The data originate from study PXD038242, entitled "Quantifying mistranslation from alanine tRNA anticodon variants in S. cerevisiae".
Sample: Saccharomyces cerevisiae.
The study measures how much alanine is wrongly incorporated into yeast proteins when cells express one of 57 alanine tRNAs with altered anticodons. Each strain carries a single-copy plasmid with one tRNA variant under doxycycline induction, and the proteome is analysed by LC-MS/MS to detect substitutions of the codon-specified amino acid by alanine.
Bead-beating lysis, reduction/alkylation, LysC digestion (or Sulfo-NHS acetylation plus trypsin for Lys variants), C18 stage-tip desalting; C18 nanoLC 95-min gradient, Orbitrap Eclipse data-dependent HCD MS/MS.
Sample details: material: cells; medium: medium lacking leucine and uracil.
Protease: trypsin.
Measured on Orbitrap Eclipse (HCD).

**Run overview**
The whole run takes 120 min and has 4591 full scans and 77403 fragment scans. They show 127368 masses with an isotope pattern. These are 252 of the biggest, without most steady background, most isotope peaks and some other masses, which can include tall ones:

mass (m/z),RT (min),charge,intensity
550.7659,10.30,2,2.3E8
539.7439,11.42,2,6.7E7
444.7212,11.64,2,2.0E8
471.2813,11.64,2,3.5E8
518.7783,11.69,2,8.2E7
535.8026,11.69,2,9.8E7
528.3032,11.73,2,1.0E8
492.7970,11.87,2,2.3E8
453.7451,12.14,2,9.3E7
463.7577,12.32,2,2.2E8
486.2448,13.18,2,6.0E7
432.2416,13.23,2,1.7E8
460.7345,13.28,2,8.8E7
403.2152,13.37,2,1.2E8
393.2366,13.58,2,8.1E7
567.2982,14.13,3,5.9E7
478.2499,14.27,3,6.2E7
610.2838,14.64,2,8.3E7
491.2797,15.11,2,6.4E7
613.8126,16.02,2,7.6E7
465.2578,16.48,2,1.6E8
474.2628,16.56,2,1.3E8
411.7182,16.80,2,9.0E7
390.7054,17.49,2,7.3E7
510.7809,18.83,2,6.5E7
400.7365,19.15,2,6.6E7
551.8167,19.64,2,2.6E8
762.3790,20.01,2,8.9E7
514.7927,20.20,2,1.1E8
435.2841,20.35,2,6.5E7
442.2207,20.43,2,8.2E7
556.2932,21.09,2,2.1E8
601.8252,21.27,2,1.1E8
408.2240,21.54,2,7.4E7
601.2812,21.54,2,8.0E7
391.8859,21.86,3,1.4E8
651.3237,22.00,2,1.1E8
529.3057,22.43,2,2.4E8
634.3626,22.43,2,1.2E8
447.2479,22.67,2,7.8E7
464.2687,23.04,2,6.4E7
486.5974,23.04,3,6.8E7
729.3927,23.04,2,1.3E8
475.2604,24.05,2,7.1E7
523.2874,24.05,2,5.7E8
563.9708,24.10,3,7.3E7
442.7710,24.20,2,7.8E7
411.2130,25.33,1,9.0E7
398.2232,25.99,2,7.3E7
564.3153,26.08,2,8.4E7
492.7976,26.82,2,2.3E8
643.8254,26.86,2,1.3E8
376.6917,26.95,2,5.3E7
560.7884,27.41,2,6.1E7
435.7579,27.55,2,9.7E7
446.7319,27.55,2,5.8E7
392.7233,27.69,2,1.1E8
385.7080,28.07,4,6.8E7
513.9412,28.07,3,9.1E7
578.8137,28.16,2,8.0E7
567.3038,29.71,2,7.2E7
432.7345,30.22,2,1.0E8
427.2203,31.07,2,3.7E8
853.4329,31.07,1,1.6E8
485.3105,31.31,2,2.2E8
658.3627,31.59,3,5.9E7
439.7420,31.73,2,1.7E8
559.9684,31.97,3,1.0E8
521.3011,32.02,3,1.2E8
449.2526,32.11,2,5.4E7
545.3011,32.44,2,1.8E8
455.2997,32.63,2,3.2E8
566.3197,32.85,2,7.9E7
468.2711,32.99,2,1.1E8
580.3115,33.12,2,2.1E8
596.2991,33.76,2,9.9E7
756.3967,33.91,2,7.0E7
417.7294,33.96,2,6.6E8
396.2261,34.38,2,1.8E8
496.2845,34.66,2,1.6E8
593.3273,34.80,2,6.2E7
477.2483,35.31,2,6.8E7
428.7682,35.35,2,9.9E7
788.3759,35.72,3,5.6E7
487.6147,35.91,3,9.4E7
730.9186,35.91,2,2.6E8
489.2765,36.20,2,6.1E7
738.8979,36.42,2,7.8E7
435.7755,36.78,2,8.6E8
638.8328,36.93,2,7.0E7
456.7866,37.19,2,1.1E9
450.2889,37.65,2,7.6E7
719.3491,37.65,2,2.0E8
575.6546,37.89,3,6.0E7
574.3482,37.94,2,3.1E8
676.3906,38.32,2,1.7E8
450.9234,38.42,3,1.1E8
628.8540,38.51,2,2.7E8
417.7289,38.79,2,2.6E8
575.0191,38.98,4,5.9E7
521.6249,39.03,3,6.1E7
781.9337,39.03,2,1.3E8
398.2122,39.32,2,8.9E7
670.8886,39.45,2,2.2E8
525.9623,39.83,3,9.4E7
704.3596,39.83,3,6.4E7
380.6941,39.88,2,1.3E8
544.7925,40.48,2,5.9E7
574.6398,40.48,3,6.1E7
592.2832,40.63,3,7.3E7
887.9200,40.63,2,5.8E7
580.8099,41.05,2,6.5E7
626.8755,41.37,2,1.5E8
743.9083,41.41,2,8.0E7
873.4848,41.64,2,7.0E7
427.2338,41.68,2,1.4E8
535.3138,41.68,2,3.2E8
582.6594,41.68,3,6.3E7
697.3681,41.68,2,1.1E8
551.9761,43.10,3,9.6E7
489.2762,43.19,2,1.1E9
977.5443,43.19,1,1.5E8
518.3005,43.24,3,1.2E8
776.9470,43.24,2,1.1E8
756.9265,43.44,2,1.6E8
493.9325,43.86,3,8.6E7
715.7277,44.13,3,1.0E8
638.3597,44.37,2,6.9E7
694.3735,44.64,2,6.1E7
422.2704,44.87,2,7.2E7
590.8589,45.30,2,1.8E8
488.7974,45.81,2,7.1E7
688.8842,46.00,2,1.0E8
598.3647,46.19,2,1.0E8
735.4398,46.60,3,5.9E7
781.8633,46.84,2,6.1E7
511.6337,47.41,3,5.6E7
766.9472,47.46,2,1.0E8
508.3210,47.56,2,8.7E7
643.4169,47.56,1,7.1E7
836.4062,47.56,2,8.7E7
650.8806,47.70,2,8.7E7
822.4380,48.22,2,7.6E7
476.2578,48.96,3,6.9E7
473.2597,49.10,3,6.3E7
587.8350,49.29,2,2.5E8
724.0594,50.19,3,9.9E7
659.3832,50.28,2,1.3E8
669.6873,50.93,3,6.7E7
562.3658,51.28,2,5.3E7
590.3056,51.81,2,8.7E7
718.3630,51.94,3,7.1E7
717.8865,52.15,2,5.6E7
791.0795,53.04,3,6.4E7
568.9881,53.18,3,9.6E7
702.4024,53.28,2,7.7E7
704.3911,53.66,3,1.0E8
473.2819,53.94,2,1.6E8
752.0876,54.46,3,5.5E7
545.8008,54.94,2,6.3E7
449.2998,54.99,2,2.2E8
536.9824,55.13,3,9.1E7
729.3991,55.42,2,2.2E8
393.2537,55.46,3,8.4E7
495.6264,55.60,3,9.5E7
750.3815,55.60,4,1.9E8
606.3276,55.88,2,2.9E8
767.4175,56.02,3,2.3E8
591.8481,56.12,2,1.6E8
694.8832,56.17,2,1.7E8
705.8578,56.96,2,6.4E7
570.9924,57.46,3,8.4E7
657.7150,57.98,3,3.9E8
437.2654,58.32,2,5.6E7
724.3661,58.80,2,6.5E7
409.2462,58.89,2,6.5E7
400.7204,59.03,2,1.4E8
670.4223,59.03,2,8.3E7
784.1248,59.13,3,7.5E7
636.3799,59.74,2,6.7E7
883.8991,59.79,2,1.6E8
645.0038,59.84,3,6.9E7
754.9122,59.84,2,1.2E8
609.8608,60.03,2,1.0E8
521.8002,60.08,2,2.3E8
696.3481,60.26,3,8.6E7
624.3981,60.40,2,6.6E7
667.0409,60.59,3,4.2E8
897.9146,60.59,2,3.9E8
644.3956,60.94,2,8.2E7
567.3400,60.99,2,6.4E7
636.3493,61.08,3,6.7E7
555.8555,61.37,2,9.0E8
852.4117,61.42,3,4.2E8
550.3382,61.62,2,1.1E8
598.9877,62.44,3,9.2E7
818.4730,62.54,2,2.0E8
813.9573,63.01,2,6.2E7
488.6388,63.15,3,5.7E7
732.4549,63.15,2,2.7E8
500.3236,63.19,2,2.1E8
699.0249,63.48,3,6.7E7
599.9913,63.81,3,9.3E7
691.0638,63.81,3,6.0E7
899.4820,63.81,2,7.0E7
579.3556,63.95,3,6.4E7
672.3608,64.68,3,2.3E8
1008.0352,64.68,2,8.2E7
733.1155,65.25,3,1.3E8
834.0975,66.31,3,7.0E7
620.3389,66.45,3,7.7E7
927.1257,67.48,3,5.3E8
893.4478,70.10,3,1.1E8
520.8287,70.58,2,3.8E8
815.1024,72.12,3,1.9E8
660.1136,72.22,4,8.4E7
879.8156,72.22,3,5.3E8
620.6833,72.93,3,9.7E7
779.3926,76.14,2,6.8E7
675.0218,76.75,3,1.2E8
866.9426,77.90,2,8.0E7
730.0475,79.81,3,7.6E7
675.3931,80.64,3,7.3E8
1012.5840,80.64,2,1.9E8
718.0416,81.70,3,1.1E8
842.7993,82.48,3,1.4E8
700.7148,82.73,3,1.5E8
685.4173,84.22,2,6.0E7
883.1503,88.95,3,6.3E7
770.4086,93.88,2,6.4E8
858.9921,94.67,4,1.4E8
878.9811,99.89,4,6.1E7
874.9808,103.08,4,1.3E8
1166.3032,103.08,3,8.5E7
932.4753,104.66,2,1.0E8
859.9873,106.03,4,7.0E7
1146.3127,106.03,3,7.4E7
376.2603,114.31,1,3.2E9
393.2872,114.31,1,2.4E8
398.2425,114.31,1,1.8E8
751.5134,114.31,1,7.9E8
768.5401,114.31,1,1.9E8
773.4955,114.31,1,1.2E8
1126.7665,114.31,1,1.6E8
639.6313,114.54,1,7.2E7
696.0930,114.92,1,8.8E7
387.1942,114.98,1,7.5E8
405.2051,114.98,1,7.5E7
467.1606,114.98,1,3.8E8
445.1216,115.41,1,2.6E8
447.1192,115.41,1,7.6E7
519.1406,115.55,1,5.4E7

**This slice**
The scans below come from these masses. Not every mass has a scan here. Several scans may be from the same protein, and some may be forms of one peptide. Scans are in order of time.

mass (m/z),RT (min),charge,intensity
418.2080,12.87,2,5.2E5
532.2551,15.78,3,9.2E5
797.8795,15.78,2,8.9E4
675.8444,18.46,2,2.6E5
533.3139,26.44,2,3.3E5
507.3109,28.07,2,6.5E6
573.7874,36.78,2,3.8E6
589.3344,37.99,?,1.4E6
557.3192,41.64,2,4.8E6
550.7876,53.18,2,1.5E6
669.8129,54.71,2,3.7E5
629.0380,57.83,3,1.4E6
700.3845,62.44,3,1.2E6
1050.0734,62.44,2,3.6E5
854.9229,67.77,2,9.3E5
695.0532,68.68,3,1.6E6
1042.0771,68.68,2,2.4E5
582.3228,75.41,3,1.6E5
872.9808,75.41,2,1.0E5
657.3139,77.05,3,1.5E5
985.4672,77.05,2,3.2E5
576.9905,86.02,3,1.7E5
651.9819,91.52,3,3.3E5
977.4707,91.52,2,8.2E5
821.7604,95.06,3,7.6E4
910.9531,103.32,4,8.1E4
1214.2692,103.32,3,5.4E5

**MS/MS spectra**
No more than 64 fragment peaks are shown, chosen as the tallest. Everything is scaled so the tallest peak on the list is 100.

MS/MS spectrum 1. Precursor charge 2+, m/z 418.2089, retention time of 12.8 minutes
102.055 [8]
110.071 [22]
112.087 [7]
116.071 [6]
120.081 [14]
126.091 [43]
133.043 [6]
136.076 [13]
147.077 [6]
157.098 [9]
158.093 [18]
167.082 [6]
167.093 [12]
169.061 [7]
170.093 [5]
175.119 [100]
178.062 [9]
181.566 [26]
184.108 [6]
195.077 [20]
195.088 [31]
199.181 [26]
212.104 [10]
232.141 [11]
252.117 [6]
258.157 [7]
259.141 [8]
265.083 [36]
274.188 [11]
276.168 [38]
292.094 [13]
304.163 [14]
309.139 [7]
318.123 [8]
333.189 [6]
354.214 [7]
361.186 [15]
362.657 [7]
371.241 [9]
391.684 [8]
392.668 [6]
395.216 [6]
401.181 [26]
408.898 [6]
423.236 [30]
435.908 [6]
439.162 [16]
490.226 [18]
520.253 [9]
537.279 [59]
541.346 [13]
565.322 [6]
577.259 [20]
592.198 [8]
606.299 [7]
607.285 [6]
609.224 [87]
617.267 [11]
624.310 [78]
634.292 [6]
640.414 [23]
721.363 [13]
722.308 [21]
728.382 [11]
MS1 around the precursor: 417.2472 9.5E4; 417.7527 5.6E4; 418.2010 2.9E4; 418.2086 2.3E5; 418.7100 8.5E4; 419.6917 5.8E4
Matches: {"NPSNFTR": "99%"}
Protein: Golgi to ER traffic protein 2 (GET2, P40056)
Fragment annotation: {"175.12": "y1", "276.17": "y2", "423.24": "y3", "537.28": "y4", "624.31": "y5", "721.36": "y6", "361.19": "y6++", "212.10": "b2", "158.09": "y1-NH3", "258.16": "y2-H2O", "259.14": "y2-NH3", "520.25": "y4-NH3", "606.30": "y5-H2O", "607.29": "y5-NH3", "195.08": "b2-NH3", "184.11": "a2", "112.09": "immonium R-NH3", "120.08": "immonium F"}

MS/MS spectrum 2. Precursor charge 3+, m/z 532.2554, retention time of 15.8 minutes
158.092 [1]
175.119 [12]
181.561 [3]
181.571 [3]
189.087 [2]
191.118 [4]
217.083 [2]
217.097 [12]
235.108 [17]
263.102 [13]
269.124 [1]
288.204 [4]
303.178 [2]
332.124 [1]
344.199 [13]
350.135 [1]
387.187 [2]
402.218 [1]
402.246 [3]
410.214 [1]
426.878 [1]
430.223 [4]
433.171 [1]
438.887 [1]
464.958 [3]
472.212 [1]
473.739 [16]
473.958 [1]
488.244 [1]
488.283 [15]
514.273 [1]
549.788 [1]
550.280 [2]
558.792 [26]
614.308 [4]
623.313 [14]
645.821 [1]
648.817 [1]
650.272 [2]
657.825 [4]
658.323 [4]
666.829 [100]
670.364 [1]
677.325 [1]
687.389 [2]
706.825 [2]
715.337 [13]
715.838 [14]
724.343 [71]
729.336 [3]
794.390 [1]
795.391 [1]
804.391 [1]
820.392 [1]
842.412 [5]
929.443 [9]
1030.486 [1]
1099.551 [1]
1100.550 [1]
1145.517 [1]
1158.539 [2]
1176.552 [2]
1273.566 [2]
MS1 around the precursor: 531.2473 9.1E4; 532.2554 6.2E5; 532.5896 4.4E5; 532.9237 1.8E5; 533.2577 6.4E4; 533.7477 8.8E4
Matches: {"FDSEK(ac)SGDREVQR": "99%"}
Protein: 26S proteasome regulatory subunit 6A (RPT5, P33297)
Fragment annotation: {"175.12": "y1", "303.18": "y2", "402.25": "y3", "687.39": "y5", "344.20": "y5++", "430.22": "y7++", "473.74": "y8++", "558.79": "y9++", "623.31": "y10++", "666.83": "y11++", "724.34": "y12++", "263.10": "b2", "350.14": "b3", "158.09": "y1-NH3", "670.36": "y5-NH3", "842.41": "y7-NH3", "929.44": "y8-NH3", "1099.55": "y9-NH3", "549.79": "y9-H2O++", "550.28": "y9-NH3++", "614.31": "y10-H2O++", "657.83": "y11-H2O++", "715.34": "y12-H2O++", "332.12": "b3-H2O", "235.11": "a2", "189.09": "SE-CO internal", "217.08": "SE internal", "387.19": "SEK(ac) internal", "658.32": "y11-H2O++ isotope", "715.84": "y12-H2O++ isotope", "1100.55": "y9-NH3 isotope"}

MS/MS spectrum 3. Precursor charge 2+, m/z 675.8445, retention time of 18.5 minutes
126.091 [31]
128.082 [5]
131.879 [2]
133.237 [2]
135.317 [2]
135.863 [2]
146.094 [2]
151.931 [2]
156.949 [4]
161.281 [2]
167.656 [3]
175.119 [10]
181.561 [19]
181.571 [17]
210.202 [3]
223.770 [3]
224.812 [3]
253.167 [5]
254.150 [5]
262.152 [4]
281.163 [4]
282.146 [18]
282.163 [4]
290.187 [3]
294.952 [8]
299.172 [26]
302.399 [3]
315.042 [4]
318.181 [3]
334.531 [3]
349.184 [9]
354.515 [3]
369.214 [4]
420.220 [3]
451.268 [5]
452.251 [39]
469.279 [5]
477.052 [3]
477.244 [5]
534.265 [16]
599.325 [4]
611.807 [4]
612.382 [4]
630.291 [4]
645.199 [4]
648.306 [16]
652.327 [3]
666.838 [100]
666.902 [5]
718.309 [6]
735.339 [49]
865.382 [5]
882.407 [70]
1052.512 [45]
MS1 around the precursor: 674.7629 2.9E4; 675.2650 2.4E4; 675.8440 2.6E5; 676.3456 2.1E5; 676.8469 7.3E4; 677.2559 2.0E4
Matches: {"QK(ac)K(ac)FSNGGASSR": "90%"}
Protein: Golgi to ER traffic protein 2 (GET2, P40056)
Fragment annotation: {"175.12": "y1", "262.15": "y2", "349.18": "y3", "420.22": "y4", "477.24": "y5", "534.27": "y6", "648.31": "y7", "735.34": "y8", "882.41": "y9", "1052.51": "y10", "611.81": "y11++", "299.17": "b2", "469.28": "b3", "630.29": "y7-H2O", "718.31": "y8-NH3", "865.38": "y9-NH3", "281.16": "b2-H2O", "282.15": "b2-NH3", "451.27": "b3-H2O", "452.25": "b3-NH3", "599.33": "b4-NH3", "666.84": "precursor-H2O++", "290.19": "K(ac)F-CO internal", "318.18": "K(ac)F internal", "126.09": "immonium K(ac)-NH3"}

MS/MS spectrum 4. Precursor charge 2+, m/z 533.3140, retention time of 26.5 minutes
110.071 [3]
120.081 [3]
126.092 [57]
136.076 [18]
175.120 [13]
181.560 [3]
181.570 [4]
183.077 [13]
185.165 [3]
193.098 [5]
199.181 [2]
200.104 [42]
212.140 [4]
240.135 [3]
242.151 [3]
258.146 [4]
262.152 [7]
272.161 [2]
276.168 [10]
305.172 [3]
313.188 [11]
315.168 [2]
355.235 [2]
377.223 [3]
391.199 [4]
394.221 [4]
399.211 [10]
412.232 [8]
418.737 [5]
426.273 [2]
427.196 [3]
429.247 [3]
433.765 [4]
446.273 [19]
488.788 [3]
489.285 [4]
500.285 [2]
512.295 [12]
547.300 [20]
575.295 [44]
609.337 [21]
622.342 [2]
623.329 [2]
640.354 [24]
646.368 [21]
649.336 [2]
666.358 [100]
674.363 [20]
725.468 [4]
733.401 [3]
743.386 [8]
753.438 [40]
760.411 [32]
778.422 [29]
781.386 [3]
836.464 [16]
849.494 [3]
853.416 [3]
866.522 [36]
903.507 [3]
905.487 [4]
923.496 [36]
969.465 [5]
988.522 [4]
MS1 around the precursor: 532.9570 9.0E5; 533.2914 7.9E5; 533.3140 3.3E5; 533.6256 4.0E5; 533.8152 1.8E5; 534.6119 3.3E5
Matches: {"AQILQIHSR": "99%"}
Protein: 26S proteasome regulatory subunit 6A (RPT5, P33297)
Fragment annotation: {"175.12": "y1", "262.15": "y2", "399.21": "y3", "512.30": "y4", "640.35": "y5", "753.44": "y6", "377.22": "y6++", "866.52": "y7", "433.77": "y7++", "200.10": "b2", "313.19": "b3", "426.27": "b4", "622.34": "y5-H2O", "623.33": "y5-NH3", "849.49": "y7-NH3", "488.79": "y8-H2O++", "489.29": "y8-NH3++", "183.08": "b2-NH3", "355.24": "QIL internal", "110.07": "immonium H"}

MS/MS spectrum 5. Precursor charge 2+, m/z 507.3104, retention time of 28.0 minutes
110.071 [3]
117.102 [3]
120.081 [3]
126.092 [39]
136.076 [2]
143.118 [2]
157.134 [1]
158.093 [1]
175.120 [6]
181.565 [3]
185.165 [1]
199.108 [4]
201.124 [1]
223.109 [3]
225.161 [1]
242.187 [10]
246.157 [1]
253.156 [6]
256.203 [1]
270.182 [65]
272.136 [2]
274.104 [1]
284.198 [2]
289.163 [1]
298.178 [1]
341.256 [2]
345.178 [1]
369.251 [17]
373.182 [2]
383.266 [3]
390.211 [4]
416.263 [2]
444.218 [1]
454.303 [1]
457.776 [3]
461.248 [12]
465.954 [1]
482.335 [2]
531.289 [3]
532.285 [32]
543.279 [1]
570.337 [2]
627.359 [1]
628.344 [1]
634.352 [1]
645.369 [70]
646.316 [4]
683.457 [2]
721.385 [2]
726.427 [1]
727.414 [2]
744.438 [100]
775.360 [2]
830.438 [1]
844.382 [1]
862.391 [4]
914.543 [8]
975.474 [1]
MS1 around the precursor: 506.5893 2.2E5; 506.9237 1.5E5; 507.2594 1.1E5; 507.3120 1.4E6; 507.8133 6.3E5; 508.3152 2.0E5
Matches: {"VK(ac)VLAATNR": "99%"}
Protein: 26S proteasome regulatory subunit 6A (RPT5, P33297)
Fragment annotation: {"175.12": "y1", "289.16": "y2", "390.21": "y3", "461.25": "y4", "532.29": "y5", "645.37": "y6", "744.44": "y7", "914.54": "y8", "457.78": "y8++", "270.18": "b2", "369.25": "b3", "482.34": "b4", "158.09": "y1-NH3", "272.14": "y2-NH3", "373.18": "y3-NH3", "444.22": "y4-NH3", "627.36": "y6-H2O", "628.34": "y6-NH3", "726.43": "y7-H2O", "727.41": "y7-NH3", "253.16": "b2-NH3", "242.19": "a2", "341.26": "a3", "284.20": "VLA internal", "383.27": "K(ac)VL internal", "454.30": "K(ac)VLA internal", "126.09": "immonium K(ac)-NH3", "143.12": "immonium K(ac)"}

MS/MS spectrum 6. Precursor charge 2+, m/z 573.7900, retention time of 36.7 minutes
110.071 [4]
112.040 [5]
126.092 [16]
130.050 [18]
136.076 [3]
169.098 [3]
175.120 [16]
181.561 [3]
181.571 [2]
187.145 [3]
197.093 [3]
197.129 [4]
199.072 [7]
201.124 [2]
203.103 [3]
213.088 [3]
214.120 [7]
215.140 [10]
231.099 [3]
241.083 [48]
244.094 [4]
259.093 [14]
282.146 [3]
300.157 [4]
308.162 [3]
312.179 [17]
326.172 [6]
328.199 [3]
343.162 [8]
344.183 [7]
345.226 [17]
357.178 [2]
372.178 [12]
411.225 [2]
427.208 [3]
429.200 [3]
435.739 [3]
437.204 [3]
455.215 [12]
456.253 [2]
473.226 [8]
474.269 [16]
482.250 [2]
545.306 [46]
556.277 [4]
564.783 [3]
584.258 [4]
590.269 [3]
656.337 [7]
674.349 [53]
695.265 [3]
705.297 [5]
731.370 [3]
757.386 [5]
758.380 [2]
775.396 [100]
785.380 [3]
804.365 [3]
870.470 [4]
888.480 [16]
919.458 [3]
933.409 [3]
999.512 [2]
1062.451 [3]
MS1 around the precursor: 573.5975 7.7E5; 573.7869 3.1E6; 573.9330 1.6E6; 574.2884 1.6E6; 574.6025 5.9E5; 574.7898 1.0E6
Matches: {"(ac)-SELTEAEK(ac)R": "99%"}
Protein: Golgi to ER traffic protein 2 (GET2, P40056)
Fragment annotation: {"175.12": "y1", "345.23": "y2", "474.27": "y3", "545.31": "y4", "674.35": "y5", "775.40": "y6", "888.48": "y7", "130.05": "b1", "259.09": "b2", "372.18": "b3", "473.23": "b4", "328.20": "y2-NH3", "456.25": "y3-H2O", "656.34": "y5-H2O", "757.39": "y6-H2O", "870.47": "y7-H2O", "435.74": "y7-H2O++", "999.51": "y8-H2O", "241.08": "b2-H2O", "455.22": "b4-H2O", "584.26": "b5-H2O", "231.10": "a2", "344.18": "a3", "564.78": "precursor-H2O++", "187.15": "LT-CO internal", "197.13": "LT-H2O internal", "215.14": "LT internal", "282.15": "EK(ac)-H2O internal", "300.16": "EK(ac) internal", "126.09": "immonium K(ac)-NH3"}

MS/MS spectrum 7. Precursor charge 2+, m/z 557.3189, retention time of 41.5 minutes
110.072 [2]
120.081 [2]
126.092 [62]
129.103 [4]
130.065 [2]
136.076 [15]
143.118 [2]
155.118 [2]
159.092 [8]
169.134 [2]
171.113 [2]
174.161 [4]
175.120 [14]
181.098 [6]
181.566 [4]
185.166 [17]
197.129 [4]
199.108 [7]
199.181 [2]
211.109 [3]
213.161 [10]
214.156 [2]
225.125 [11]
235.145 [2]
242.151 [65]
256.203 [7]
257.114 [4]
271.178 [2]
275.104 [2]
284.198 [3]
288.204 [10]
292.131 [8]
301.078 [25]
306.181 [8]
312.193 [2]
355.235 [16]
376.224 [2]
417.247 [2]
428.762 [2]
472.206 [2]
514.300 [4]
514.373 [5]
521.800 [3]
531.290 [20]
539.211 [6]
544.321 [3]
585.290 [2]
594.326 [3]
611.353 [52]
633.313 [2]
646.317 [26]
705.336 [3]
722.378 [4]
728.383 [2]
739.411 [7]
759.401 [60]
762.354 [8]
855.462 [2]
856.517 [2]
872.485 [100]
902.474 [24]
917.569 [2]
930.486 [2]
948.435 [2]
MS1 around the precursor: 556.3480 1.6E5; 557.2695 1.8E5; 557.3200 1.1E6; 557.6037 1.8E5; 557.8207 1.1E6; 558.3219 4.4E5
Matches: {"AK(ac)LLDNEIR": "90%"}
Protein: 26S proteasome regulatory subunit 6A (RPT5, P33297)
Fragment annotation: {"175.12": "y1", "288.20": "y2", "417.25": "y3", "531.29": "y4", "646.32": "y5", "759.40": "y6", "872.49": "y7", "521.80": "y8++", "242.15": "b2", "355.24": "b3", "271.18": "y2-NH3", "855.46": "y7-NH3", "225.13": "b2-NH3", "214.16": "a2", "256.20": "K(ac)L-CO internal", "284.20": "K(ac)L internal", "472.21": "LDNE internal", "126.09": "immonium K(ac)-NH3", "143.12": "immonium K(ac)"}

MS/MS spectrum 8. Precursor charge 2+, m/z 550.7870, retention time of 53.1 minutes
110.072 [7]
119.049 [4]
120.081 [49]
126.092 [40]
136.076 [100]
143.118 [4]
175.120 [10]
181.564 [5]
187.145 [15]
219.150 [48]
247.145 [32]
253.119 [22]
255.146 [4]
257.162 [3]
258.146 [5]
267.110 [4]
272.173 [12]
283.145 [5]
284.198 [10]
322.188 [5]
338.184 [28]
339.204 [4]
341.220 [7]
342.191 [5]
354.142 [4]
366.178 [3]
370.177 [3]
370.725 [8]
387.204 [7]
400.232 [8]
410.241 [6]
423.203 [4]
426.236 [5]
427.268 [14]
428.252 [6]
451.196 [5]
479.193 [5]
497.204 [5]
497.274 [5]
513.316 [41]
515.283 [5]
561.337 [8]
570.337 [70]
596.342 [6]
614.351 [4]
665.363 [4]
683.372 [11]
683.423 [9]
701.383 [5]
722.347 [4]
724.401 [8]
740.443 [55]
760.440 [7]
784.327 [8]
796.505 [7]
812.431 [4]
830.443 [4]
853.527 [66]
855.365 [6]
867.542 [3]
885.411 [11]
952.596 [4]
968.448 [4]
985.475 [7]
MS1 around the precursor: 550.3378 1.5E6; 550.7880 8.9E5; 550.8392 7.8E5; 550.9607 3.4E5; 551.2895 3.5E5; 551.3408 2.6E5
Matches: {"K(ac)SK(ac)SVSFYA": "75%", "other": "25%"}
Protein: 26S proteasome regulatory subunit 6A (RPT5, P33297), if the peptide is right
Fragment annotation: {"253.12": "y2", "258.15": "b2", "428.25": "b3", "515.28": "b4", "614.35": "b5", "701.38": "b6", "410.24": "b3-H2O", "497.27": "b4-H2O", "596.34": "b5-H2O", "683.37": "b6-H2O", "342.19": "b6-H2O++", "830.44": "b7-H2O", "143.12": "a1", "120.08": "immonium F", "126.09": "immonium K(ac)-NH3", "136.08": "immonium Y"}

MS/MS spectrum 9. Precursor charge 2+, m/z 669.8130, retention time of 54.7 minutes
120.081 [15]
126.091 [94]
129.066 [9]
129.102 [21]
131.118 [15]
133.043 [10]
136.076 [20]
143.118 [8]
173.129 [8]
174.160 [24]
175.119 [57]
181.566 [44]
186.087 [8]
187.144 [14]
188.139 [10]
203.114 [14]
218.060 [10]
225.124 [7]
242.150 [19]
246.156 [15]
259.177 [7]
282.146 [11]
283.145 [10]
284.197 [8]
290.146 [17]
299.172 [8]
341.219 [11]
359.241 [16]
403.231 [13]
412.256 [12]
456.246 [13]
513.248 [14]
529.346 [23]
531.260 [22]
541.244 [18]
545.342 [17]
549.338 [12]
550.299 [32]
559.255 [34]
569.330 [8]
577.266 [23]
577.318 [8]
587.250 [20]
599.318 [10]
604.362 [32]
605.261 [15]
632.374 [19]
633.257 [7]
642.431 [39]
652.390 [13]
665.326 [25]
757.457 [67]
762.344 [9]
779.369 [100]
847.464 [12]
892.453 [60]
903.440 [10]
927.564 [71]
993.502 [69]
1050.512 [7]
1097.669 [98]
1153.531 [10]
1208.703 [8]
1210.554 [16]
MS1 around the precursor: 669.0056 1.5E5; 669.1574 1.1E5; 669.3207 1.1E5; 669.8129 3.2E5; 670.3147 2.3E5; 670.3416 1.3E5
Matches: {"GAGC(cam)TINDFLDR": "99%"}
Protein: 4-hydroxybenzoate polyprenyltransferase, mitochondrial (COQ2, P32378)
Fragment annotation: {"175.12": "y1", "290.15": "y2", "403.23": "y3", "550.30": "y4", "665.33": "y5", "779.37": "y6", "892.45": "y7", "993.50": "y8", "1153.53": "y9", "577.27": "y9++", "1210.55": "y10", "129.07": "b2", "186.09": "b3", "762.34": "y6-NH3", "120.08": "immonium F", "133.04": "immonium C(cam)"}

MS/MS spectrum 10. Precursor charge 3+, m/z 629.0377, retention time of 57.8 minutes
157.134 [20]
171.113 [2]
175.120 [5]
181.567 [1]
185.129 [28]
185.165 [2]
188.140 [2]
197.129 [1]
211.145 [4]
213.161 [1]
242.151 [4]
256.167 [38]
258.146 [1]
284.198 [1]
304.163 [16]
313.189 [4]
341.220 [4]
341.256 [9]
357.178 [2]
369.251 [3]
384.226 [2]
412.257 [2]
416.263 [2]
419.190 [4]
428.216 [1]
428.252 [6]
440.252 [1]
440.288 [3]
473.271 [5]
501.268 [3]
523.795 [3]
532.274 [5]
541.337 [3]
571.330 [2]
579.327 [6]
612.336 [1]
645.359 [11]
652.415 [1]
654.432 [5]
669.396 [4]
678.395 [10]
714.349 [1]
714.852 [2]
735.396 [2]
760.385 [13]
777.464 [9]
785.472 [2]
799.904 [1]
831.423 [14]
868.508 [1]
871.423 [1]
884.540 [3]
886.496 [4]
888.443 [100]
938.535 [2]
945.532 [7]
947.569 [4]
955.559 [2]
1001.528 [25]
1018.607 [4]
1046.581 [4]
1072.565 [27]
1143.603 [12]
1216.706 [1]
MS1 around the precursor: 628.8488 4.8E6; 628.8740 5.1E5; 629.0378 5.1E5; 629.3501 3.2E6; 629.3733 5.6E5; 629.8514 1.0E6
Matches: not identified

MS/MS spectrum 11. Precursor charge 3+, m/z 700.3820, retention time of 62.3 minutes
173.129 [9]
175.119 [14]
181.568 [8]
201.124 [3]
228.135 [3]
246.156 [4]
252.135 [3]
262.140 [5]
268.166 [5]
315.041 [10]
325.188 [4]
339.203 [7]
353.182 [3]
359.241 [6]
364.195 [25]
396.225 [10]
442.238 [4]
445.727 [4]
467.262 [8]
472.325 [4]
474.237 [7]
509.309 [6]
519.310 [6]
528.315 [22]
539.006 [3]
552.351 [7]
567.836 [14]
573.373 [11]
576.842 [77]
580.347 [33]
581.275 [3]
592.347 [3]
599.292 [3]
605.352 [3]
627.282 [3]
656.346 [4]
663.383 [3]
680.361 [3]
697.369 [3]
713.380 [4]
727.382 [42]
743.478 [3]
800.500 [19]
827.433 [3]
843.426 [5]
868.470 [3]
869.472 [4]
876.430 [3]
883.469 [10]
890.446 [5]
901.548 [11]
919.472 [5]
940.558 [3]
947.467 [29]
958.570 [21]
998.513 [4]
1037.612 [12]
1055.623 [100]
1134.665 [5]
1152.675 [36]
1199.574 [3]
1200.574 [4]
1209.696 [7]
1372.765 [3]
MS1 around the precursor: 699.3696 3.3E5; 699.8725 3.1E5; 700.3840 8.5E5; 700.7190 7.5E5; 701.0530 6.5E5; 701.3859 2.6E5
Matches: {"(ac)-APKGALM(ox)YGPPGTGK(ac)TLLAR": "35%", "APK(ac)GALM(ox)YGPPGTGK(ac)TLLAR": "35%", "other": "30%"}
Protein: 26S proteasome regulatory subunit 6A (RPT5, P33297), if the peptide is right
Fragment annotation for the leading candidate: {"175.12": "y1", "246.16": "y2", "359.24": "y3", "472.33": "y4", "573.37": "y5", "743.48": "y6", "800.50": "y7", "901.55": "y8", "958.57": "y9", "1055.62": "y10", "528.32": "y10++", "1152.68": "y11", "576.84": "y11++", "1209.70": "y12", "605.35": "y12++", "1372.77": "y13", "339.20": "b3", "396.23": "b4", "467.26": "b5", "580.35": "b6", "727.38": "b7", "364.20": "b7++", "890.45": "b8", "445.73": "b8++", "947.47": "b9", "474.24": "b9++", "940.56": "y9-H2O", "1037.61": "y10-H2O", "519.31": "y10-H2O++", "1134.67": "y11-H2O", "567.84": "y11-H2O++", "663.38": "b7-CH4SO", "883.47": "b9-CH4SO", "552.35": "a6", "919.47": "a9", "228.14": "GK(ac) internal", "252.14": "GPP internal", "353.18": "PPGT internal"}

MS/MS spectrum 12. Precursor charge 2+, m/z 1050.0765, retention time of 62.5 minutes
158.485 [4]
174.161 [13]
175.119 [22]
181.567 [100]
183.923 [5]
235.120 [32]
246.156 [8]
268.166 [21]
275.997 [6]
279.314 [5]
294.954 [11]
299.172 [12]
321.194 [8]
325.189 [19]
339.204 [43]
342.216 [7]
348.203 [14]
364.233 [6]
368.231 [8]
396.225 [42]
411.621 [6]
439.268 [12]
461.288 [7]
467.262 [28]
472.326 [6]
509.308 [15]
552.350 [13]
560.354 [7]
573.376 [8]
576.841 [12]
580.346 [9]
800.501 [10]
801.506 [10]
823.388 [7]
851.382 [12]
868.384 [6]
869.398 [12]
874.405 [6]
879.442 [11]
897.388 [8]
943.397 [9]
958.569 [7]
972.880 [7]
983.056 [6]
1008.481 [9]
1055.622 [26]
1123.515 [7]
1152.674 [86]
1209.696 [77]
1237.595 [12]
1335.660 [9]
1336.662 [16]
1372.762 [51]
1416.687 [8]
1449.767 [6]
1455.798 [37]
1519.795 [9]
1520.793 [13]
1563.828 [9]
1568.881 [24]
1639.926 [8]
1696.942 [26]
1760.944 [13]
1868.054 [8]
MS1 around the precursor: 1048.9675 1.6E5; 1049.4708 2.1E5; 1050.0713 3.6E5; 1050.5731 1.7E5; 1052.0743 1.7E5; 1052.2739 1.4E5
Matches: {"APK(ac)GALM(ox)YGPPGTGK(ac)TLLAR": "90%"}
Protein: 26S proteasome regulatory subunit 6A (RPT5, P33297)
Fragment annotation: {"175.12": "y1", "246.16": "y2", "472.33": "y4", "573.38": "y5", "800.50": "y7", "958.57": "y9", "1055.62": "y10", "1152.67": "y11", "576.84": "y11++", "1209.70": "y12", "1372.76": "y13", "1519.80": "y14", "1760.94": "y17", "339.20": "b3", "396.23": "b4", "467.26": "b5", "580.35": "b6", "342.22": "y3-NH3", "1455.80": "y14-CH4SO", "1568.88": "y15-CH4SO", "1639.93": "y16-CH4SO", "1696.94": "y17-CH4SO", "321.19": "b3-H2O", "1563.83": "b16-CH4SO", "368.23": "a4", "439.27": "a5", "552.35": "a6", "268.17": "PK(ac) internal", "299.17": "K(ac)GA internal", "325.19": "PK(ac)G internal", "509.31": "PK(ac)GAL internal", "801.51": "y7 isotope", "1520.79": "y14 isotope"}

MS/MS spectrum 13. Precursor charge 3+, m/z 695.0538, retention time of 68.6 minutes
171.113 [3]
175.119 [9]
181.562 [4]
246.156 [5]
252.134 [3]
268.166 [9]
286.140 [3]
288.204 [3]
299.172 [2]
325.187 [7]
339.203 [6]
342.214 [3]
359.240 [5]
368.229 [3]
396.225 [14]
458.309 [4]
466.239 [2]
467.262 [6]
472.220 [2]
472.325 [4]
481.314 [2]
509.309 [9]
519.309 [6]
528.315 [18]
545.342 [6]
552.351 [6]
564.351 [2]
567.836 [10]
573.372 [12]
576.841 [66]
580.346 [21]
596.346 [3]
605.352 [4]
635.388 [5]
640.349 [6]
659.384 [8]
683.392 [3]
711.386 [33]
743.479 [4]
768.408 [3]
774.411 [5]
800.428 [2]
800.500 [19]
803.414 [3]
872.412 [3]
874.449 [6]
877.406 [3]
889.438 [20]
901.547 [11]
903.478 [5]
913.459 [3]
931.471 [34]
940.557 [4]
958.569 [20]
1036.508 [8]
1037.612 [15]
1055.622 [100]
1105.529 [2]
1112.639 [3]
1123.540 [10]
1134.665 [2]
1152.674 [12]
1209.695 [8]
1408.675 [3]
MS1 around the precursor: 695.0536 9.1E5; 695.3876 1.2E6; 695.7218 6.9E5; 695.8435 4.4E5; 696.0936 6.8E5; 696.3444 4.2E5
Against scan 12, the neutral mass is about 16.00 Da lighter. Recurring here: scan 12's y4, y5, y7, y9, y10, y11, y11++ and y12.
Matches: {"APK(ac)GALMYGPPGTGK(ac)TLLAR": "85%", "other": "15%"}
Protein: 26S proteasome regulatory subunit 6A (RPT5, P33297)
Fragment annotation: {"175.12": "y1", "246.16": "y2", "359.24": "y3", "472.33": "y4", "573.37": "y5", "743.48": "y6", "800.50": "y7", "901.55": "y8", "958.57": "y9", "1055.62": "y10", "528.32": "y10++", "1152.67": "y11", "576.84": "y11++", "1209.70": "y12", "605.35": "y12++", "339.20": "b3", "396.23": "b4", "467.26": "b5", "580.35": "b6", "711.39": "b7", "874.45": "b8", "931.47": "b9", "466.24": "b9++", "342.21": "y3-NH3", "940.56": "y9-H2O", "1037.61": "y10-H2O", "519.31": "y10-H2O++", "1134.67": "y11-H2O", "567.84": "y11-H2O++", "596.35": "y12-H2O++", "800.43": "y15-NH3++", "913.46": "b9-H2O", "368.23": "a4", "552.35": "a6", "683.39": "a7", "903.48": "a9", "252.13": "GPP internal", "268.17": "PK(ac) internal", "299.17": "K(ac)GA internal", "325.19": "PK(ac)G internal", "509.31": "PK(ac)GAL internal", "640.35": "PK(ac)GALM internal"}

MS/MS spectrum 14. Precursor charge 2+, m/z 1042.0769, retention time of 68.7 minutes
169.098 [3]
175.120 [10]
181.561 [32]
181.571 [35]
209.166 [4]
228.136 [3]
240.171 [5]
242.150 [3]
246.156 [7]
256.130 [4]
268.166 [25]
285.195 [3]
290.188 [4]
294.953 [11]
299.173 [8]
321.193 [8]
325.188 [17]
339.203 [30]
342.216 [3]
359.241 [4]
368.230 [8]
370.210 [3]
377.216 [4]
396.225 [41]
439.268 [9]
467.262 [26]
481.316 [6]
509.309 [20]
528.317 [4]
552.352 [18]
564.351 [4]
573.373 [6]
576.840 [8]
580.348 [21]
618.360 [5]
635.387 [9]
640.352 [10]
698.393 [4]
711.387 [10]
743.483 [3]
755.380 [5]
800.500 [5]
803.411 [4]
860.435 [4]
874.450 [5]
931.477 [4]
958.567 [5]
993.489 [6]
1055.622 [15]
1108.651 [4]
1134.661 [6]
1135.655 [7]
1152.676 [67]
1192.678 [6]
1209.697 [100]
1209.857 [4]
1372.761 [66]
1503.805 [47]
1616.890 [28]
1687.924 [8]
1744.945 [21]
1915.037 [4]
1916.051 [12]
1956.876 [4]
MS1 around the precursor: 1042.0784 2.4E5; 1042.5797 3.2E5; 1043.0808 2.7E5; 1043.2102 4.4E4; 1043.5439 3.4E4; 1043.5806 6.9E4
The same neutral mass as scan 13, in a different charge state and at about the same time. The peaks in common include that scan's y6, y7, y9, y10, y10++, y11, y11++ and y12.
Matches: {"APK(ac)GALMYGPPGTGK(ac)TLLAR": "90%"}
Protein: 26S proteasome regulatory subunit 6A (RPT5, P33297)
Fragment annotation: {"175.12": "y1", "246.16": "y2", "359.24": "y3", "573.37": "y5", "743.48": "y6", "800.50": "y7", "958.57": "y9", "1055.62": "y10", "528.32": "y10++", "1152.68": "y11", "576.84": "y11++", "1209.70": "y12", "1372.76": "y13", "1503.81": "y14", "1616.89": "y15", "1687.92": "y16", "1744.95": "y17", "1915.04": "y18", "169.10": "b2", "339.20": "b3", "396.23": "b4", "467.26": "b5", "580.35": "b6", "711.39": "b7", "874.45": "b8", "931.48": "b9", "342.22": "y3-NH3", "1134.66": "y11-H2O", "1135.66": "y11-NH3", "1192.68": "y12-NH3", "321.19": "b3-H2O", "368.23": "a4", "439.27": "a5", "552.35": "a6", "228.14": "K(ac)G internal", "240.17": "PK(ac)-CO internal", "242.15": "GAL internal", "256.13": "PGT internal", "268.17": "PK(ac) internal", "299.17": "K(ac)GA internal", "325.19": "PK(ac)G internal", "509.31": "PK(ac)GAL internal", "640.35": "PK(ac)GALM internal"}

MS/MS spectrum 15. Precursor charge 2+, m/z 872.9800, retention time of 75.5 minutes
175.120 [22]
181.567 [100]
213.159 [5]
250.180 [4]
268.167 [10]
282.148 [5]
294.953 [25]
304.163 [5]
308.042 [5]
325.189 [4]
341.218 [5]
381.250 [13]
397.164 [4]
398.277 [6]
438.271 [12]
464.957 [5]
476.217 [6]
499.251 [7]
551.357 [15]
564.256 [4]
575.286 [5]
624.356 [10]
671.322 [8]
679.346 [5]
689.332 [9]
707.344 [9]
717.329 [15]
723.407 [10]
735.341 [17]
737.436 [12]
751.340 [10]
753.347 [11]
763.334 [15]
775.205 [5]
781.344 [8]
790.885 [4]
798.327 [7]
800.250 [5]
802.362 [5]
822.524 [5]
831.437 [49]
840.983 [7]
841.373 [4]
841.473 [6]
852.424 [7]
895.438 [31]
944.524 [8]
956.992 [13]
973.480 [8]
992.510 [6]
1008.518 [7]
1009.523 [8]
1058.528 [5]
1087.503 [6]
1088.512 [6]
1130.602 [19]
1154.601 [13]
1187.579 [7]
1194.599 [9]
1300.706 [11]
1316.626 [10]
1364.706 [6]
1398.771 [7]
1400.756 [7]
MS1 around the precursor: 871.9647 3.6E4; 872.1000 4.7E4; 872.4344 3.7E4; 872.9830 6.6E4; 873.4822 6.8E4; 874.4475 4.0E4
Matches: {"LPK(ac)K(ac)WIPYAELM(ox)R": "35%", "other": "65%"}
Protein: 4-hydroxybenzoate polyprenyltransferase, mitochondrial (COQ2, P32378), if the peptide is right
Fragment annotation: {"175.12": "y1", "895.44": "y7", "1008.52": "y8", "1194.60": "y9", "1364.71": "y10", "381.25": "b3", "551.36": "b4", "737.44": "b5", "831.44": "y7-CH4SO", "944.52": "y8-CH4SO", "1130.60": "y9-CH4SO", "1300.71": "y10-CH4SO", "840.98": "precursor-CH4SO++", "1009.52": "y8 isotope"}

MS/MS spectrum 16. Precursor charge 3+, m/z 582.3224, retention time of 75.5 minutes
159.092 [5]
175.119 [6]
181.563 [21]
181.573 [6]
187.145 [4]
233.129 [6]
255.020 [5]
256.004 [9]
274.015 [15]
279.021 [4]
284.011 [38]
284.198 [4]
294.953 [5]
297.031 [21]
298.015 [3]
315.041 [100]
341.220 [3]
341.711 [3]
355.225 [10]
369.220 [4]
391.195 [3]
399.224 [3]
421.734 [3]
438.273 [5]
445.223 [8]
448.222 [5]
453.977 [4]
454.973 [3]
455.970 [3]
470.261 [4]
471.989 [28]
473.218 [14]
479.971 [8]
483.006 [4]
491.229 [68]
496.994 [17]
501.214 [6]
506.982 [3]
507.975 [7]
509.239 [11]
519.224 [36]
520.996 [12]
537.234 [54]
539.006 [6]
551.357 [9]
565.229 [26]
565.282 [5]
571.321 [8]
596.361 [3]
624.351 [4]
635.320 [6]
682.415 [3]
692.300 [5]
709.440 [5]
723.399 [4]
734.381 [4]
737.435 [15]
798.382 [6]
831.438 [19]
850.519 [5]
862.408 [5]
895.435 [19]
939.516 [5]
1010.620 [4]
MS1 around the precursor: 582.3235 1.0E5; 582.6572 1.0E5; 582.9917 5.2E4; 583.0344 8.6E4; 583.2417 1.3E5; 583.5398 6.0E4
Matches: {"LPK(ac)K(ac)WIPYAELM(ox)R": "30%", "other": "70%"}
Protein: 4-hydroxybenzoate polyprenyltransferase, mitochondrial (COQ2, P32378), if the peptide is right
Fragment annotation: {"175.12": "y1", "635.32": "y5", "798.38": "y6", "895.44": "y7", "448.22": "y7++", "551.36": "b4", "737.44": "b5", "369.22": "b5++", "850.52": "b6", "571.32": "y5-CH4SO", "734.38": "y6-CH4SO", "831.44": "y7-CH4SO", "709.44": "a5", "159.09": "immonium W"}

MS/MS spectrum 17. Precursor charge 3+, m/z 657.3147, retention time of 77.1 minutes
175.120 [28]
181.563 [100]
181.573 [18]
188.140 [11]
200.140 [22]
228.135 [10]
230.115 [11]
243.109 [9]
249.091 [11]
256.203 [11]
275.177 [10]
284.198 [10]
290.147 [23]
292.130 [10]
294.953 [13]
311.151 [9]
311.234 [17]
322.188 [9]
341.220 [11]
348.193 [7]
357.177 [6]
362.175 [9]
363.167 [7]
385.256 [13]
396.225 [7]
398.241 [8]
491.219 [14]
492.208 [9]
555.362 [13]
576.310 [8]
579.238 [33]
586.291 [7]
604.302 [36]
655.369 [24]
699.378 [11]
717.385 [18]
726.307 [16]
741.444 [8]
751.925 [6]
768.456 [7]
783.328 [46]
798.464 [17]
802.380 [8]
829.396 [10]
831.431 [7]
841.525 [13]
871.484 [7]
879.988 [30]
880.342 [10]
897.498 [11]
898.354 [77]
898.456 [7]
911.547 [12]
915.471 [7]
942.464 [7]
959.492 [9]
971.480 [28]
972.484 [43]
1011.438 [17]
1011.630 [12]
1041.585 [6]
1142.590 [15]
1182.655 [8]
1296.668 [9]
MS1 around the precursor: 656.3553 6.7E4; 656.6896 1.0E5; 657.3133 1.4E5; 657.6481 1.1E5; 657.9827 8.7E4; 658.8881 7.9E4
Matches: {"TM(ox)LELLNQLDGFSSDDR": "99%"}
Protein: 26S proteasome regulatory subunit 6A (RPT5, P33297)
Fragment annotation: {"175.12": "y1", "290.15": "y2", "492.21": "y4", "579.24": "y5", "726.31": "y6", "783.33": "y7", "898.35": "y8", "1011.44": "y9", "249.09": "b2", "362.18": "b3", "491.22": "b4", "604.30": "b5", "717.39": "b6", "831.43": "b7", "959.49": "b8", "880.34": "y8-H2O", "586.29": "b5-H2O", "699.38": "b6-H2O", "942.46": "b8-NH3", "576.31": "a5", "292.13": "GFS internal", "341.22": "LLN internal", "357.18": "QLD internal"}

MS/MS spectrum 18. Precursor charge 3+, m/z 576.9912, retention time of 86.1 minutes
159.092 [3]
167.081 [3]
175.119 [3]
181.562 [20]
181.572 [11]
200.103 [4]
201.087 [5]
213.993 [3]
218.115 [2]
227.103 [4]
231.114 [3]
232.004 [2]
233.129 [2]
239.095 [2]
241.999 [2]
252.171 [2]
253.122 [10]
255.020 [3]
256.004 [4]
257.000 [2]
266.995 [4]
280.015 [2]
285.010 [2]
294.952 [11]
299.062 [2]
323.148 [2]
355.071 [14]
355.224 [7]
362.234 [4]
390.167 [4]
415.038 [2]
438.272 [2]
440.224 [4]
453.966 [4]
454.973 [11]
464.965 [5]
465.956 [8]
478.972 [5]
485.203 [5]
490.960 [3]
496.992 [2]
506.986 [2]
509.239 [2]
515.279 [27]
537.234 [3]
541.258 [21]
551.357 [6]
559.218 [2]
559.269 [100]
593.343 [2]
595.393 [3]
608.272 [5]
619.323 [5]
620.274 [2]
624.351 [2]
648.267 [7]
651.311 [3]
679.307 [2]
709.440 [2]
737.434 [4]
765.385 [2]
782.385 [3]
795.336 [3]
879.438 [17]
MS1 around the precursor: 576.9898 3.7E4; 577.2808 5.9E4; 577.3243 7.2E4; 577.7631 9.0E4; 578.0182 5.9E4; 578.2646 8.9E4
Matches: {"LPK(ac)K(ac)WIPYAELMR": "35%", "other": "65%"}
Protein: 4-hydroxybenzoate polyprenyltransferase, mitochondrial (COQ2, P32378), if the peptide is right
Fragment annotation: {"175.12": "y1", "619.32": "y5", "782.39": "y6", "879.44": "y7", "440.22": "y7++", "551.36": "b4", "737.43": "b5", "709.44": "a5", "159.09": "immonium W"}

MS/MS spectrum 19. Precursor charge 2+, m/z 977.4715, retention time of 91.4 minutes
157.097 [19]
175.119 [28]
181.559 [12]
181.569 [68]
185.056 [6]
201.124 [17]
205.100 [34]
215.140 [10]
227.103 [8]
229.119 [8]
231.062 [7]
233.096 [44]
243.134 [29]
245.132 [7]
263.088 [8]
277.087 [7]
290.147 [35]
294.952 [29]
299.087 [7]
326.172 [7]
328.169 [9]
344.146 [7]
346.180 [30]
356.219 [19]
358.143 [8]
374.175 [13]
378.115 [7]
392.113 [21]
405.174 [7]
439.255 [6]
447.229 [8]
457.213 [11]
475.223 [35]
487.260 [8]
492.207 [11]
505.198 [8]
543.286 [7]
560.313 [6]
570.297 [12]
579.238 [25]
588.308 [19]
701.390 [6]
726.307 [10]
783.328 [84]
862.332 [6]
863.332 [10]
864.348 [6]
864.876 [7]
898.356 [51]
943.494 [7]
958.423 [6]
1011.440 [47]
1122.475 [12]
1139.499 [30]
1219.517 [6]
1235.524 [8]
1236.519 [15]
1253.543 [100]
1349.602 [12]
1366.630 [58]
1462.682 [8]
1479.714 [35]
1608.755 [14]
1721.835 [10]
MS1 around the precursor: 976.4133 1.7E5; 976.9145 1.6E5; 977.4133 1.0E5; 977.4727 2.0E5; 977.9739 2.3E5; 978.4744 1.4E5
Compared with scan 17, the neutral mass is about 15.99 Da lighter. Recurring here: that scan's y1, y2, y4, y5, y6, y7, y8 and y9. Moved by the same mass: that scan's b2 to 233.10, b3 to 346.18, b4 to 475.22, b5 to 588.31, b6 to 701.39.
Matches: {"TMLELLNQLDGFSSDDR": "99%"}
Protein: 26S proteasome regulatory subunit 6A (RPT5, P33297)
Fragment annotation: {"175.12": "y1", "290.15": "y2", "405.17": "y3", "492.21": "y4", "579.24": "y5", "726.31": "y6", "783.33": "y7", "898.36": "y8", "1011.44": "y9", "1139.50": "y10", "1253.54": "y11", "1366.63": "y12", "1479.71": "y13", "1608.76": "y14", "1721.84": "y15", "233.10": "b2", "346.18": "b3", "475.22": "b4", "588.31": "b5", "701.39": "b6", "943.49": "b8", "1122.48": "y10-NH3", "1235.52": "y11-H2O", "1236.52": "y11-NH3", "1349.60": "y12-NH3", "1462.68": "y13-NH3", "328.17": "b3-H2O", "457.21": "b4-H2O", "570.30": "b5-H2O", "205.10": "a2", "447.23": "a4", "560.31": "a5", "201.12": "LD-CO internal", "215.14": "LE-CO internal", "229.12": "LD internal", "231.06": "DD internal", "243.13": "LE internal", "245.13": "ML internal", "356.22": "LEL internal", "374.18": "MLE internal", "487.26": "MLEL internal"}

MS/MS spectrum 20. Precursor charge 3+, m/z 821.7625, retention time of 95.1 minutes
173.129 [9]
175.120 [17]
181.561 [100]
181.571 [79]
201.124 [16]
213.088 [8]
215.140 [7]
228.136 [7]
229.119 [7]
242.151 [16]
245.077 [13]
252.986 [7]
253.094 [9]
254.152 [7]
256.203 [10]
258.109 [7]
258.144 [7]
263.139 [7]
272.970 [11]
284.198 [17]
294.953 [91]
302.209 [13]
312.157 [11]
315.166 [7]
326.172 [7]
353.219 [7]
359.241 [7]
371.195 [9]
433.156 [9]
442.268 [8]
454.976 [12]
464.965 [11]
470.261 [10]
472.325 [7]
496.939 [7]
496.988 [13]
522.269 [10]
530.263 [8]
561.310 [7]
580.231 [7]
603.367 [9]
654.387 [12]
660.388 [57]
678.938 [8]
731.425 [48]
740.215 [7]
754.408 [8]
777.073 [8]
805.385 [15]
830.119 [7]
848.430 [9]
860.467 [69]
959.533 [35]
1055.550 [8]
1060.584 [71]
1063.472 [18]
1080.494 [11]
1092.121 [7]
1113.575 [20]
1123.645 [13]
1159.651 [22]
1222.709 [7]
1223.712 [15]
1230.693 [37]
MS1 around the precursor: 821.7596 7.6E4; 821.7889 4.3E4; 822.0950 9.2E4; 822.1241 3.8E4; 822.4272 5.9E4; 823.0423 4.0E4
Matches: {"STDEFNGAQLK(ac)AVTVEAGMIALR": "99%"}
Protein: 26S proteasome regulatory subunit 6A (RPT5, P33297)
Fragment annotation: {"175.12": "y1", "359.24": "y3", "472.33": "y4", "603.37": "y5", "660.39": "y6", "731.43": "y7", "860.47": "y8", "959.53": "y9", "1060.58": "y10", "1159.65": "y11", "1230.69": "y12", "433.16": "b4", "580.23": "b5", "1063.47": "b10", "258.11": "EAG internal", "442.27": "K(ac)AVT internal"}

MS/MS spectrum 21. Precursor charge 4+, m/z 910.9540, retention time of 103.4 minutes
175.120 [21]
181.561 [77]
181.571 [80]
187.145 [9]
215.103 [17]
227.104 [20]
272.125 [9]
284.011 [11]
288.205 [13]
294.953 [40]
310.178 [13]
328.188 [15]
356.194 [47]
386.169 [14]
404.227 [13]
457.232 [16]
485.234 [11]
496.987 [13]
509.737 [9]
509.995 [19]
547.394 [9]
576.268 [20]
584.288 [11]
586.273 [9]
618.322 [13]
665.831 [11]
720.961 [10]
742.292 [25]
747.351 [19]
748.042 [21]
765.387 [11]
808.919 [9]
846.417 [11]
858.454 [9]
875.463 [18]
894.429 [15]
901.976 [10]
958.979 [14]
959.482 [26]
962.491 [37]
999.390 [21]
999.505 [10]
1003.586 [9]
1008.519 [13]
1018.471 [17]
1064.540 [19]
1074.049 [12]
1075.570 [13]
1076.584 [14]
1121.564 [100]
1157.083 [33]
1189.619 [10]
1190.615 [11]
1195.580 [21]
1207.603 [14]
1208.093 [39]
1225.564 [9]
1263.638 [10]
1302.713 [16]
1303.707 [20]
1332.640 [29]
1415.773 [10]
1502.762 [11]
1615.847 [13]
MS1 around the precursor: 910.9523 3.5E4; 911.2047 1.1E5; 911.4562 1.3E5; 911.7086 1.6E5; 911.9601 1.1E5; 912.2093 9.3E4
Matches: {"(ac)-ATLEELDAQTLPGDDELDQEILNLSTQELQTR": "90%"}
Protein: 26S proteasome regulatory subunit 6A (RPT5, P33297)
Fragment annotation: {"175.12": "y1", "404.23": "y3", "875.46": "y7", "962.49": "y8", "1075.57": "y9", "1189.62": "y10", "1302.71": "y11", "1207.60": "y21++", "215.10": "b2", "328.19": "b3", "457.23": "b4", "586.27": "b5", "1064.54": "y18-NH3++", "310.18": "b3-H2O", "1190.62": "y10 isotope", "1303.71": "y11 isotope"}

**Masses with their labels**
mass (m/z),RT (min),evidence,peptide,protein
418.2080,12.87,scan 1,NPSNFTR,GET2
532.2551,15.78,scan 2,FDSEK(ac)SGDREVQR,RPT5
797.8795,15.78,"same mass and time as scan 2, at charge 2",FDSEK(ac)SGDREVQR,RPT5
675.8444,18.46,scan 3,QK(ac)K(ac)FSNGGASSR,GET2
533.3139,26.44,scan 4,AQILQIHSR,RPT5
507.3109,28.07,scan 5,VK(ac)VLAATNR,RPT5
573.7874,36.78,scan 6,(ac)-SELTEAEK(ac)R,GET2
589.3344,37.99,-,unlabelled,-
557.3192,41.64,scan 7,AK(ac)LLDNEIR,RPT5
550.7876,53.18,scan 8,K(ac)SK(ac)SVSFYA (uncertain),"RPT5, if the peptide is right"
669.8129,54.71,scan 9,GAGC(cam)TINDFLDR,COQ2
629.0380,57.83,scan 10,unlabelled,-
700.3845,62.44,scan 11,(ac)-APKGALM(ox)YGPPGTGK(ac)TLLAR (only a guess),"RPT5, if the peptide is right"
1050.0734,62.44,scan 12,APK(ac)GALM(ox)YGPPGTGK(ac)TLLAR,RPT5
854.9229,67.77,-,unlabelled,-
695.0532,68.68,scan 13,APK(ac)GALMYGPPGTGK(ac)TLLAR,RPT5
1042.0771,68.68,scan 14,APK(ac)GALMYGPPGTGK(ac)TLLAR,RPT5
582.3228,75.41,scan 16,LPK(ac)K(ac)WIPYAELM(ox)R (only a guess),"COQ2, if the peptide is right"
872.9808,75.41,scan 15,LPK(ac)K(ac)WIPYAELM(ox)R (only a guess),"COQ2, if the peptide is right"
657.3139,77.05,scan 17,TM(ox)LELLNQLDGFSSDDR,RPT5
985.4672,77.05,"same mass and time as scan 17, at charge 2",TM(ox)LELLNQLDGFSSDDR,RPT5
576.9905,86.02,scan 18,LPK(ac)K(ac)WIPYAELMR (only a guess),"COQ2, if the peptide is right"
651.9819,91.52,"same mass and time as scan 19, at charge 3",TMLELLNQLDGFSSDDR,RPT5
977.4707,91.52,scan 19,TMLELLNQLDGFSSDDR,RPT5
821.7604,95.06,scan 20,STDEFNGAQLK(ac)AVTVEAGMIALR,RPT5
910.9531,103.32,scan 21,(ac)-ATLEELDAQTLPGDDELDQEILNLSTQELQTR,RPT5
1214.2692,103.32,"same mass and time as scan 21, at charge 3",(ac)-ATLEELDAQTLPGDDELDQEILNLSTQELQTR,RPT5

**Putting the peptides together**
- Scans 1, 3 and 6: 3 peptides of Golgi to ER traffic protein 2 (GET2, P40056). These scans cover residues 2-10, 18-29 and 193-199 of its 285 residues.
- Scans 2, 4, 5, 7, 12, 13, 14, 17, 19, 20 and 21: 8 peptides of 26S proteasome regulatory subunit 6A (RPT5, P33297). These scans cover residues 2-42, 214-233, 291-329, 358-366 and 382-404 of its 434 residues. Scans 8 and 11 may belong here too.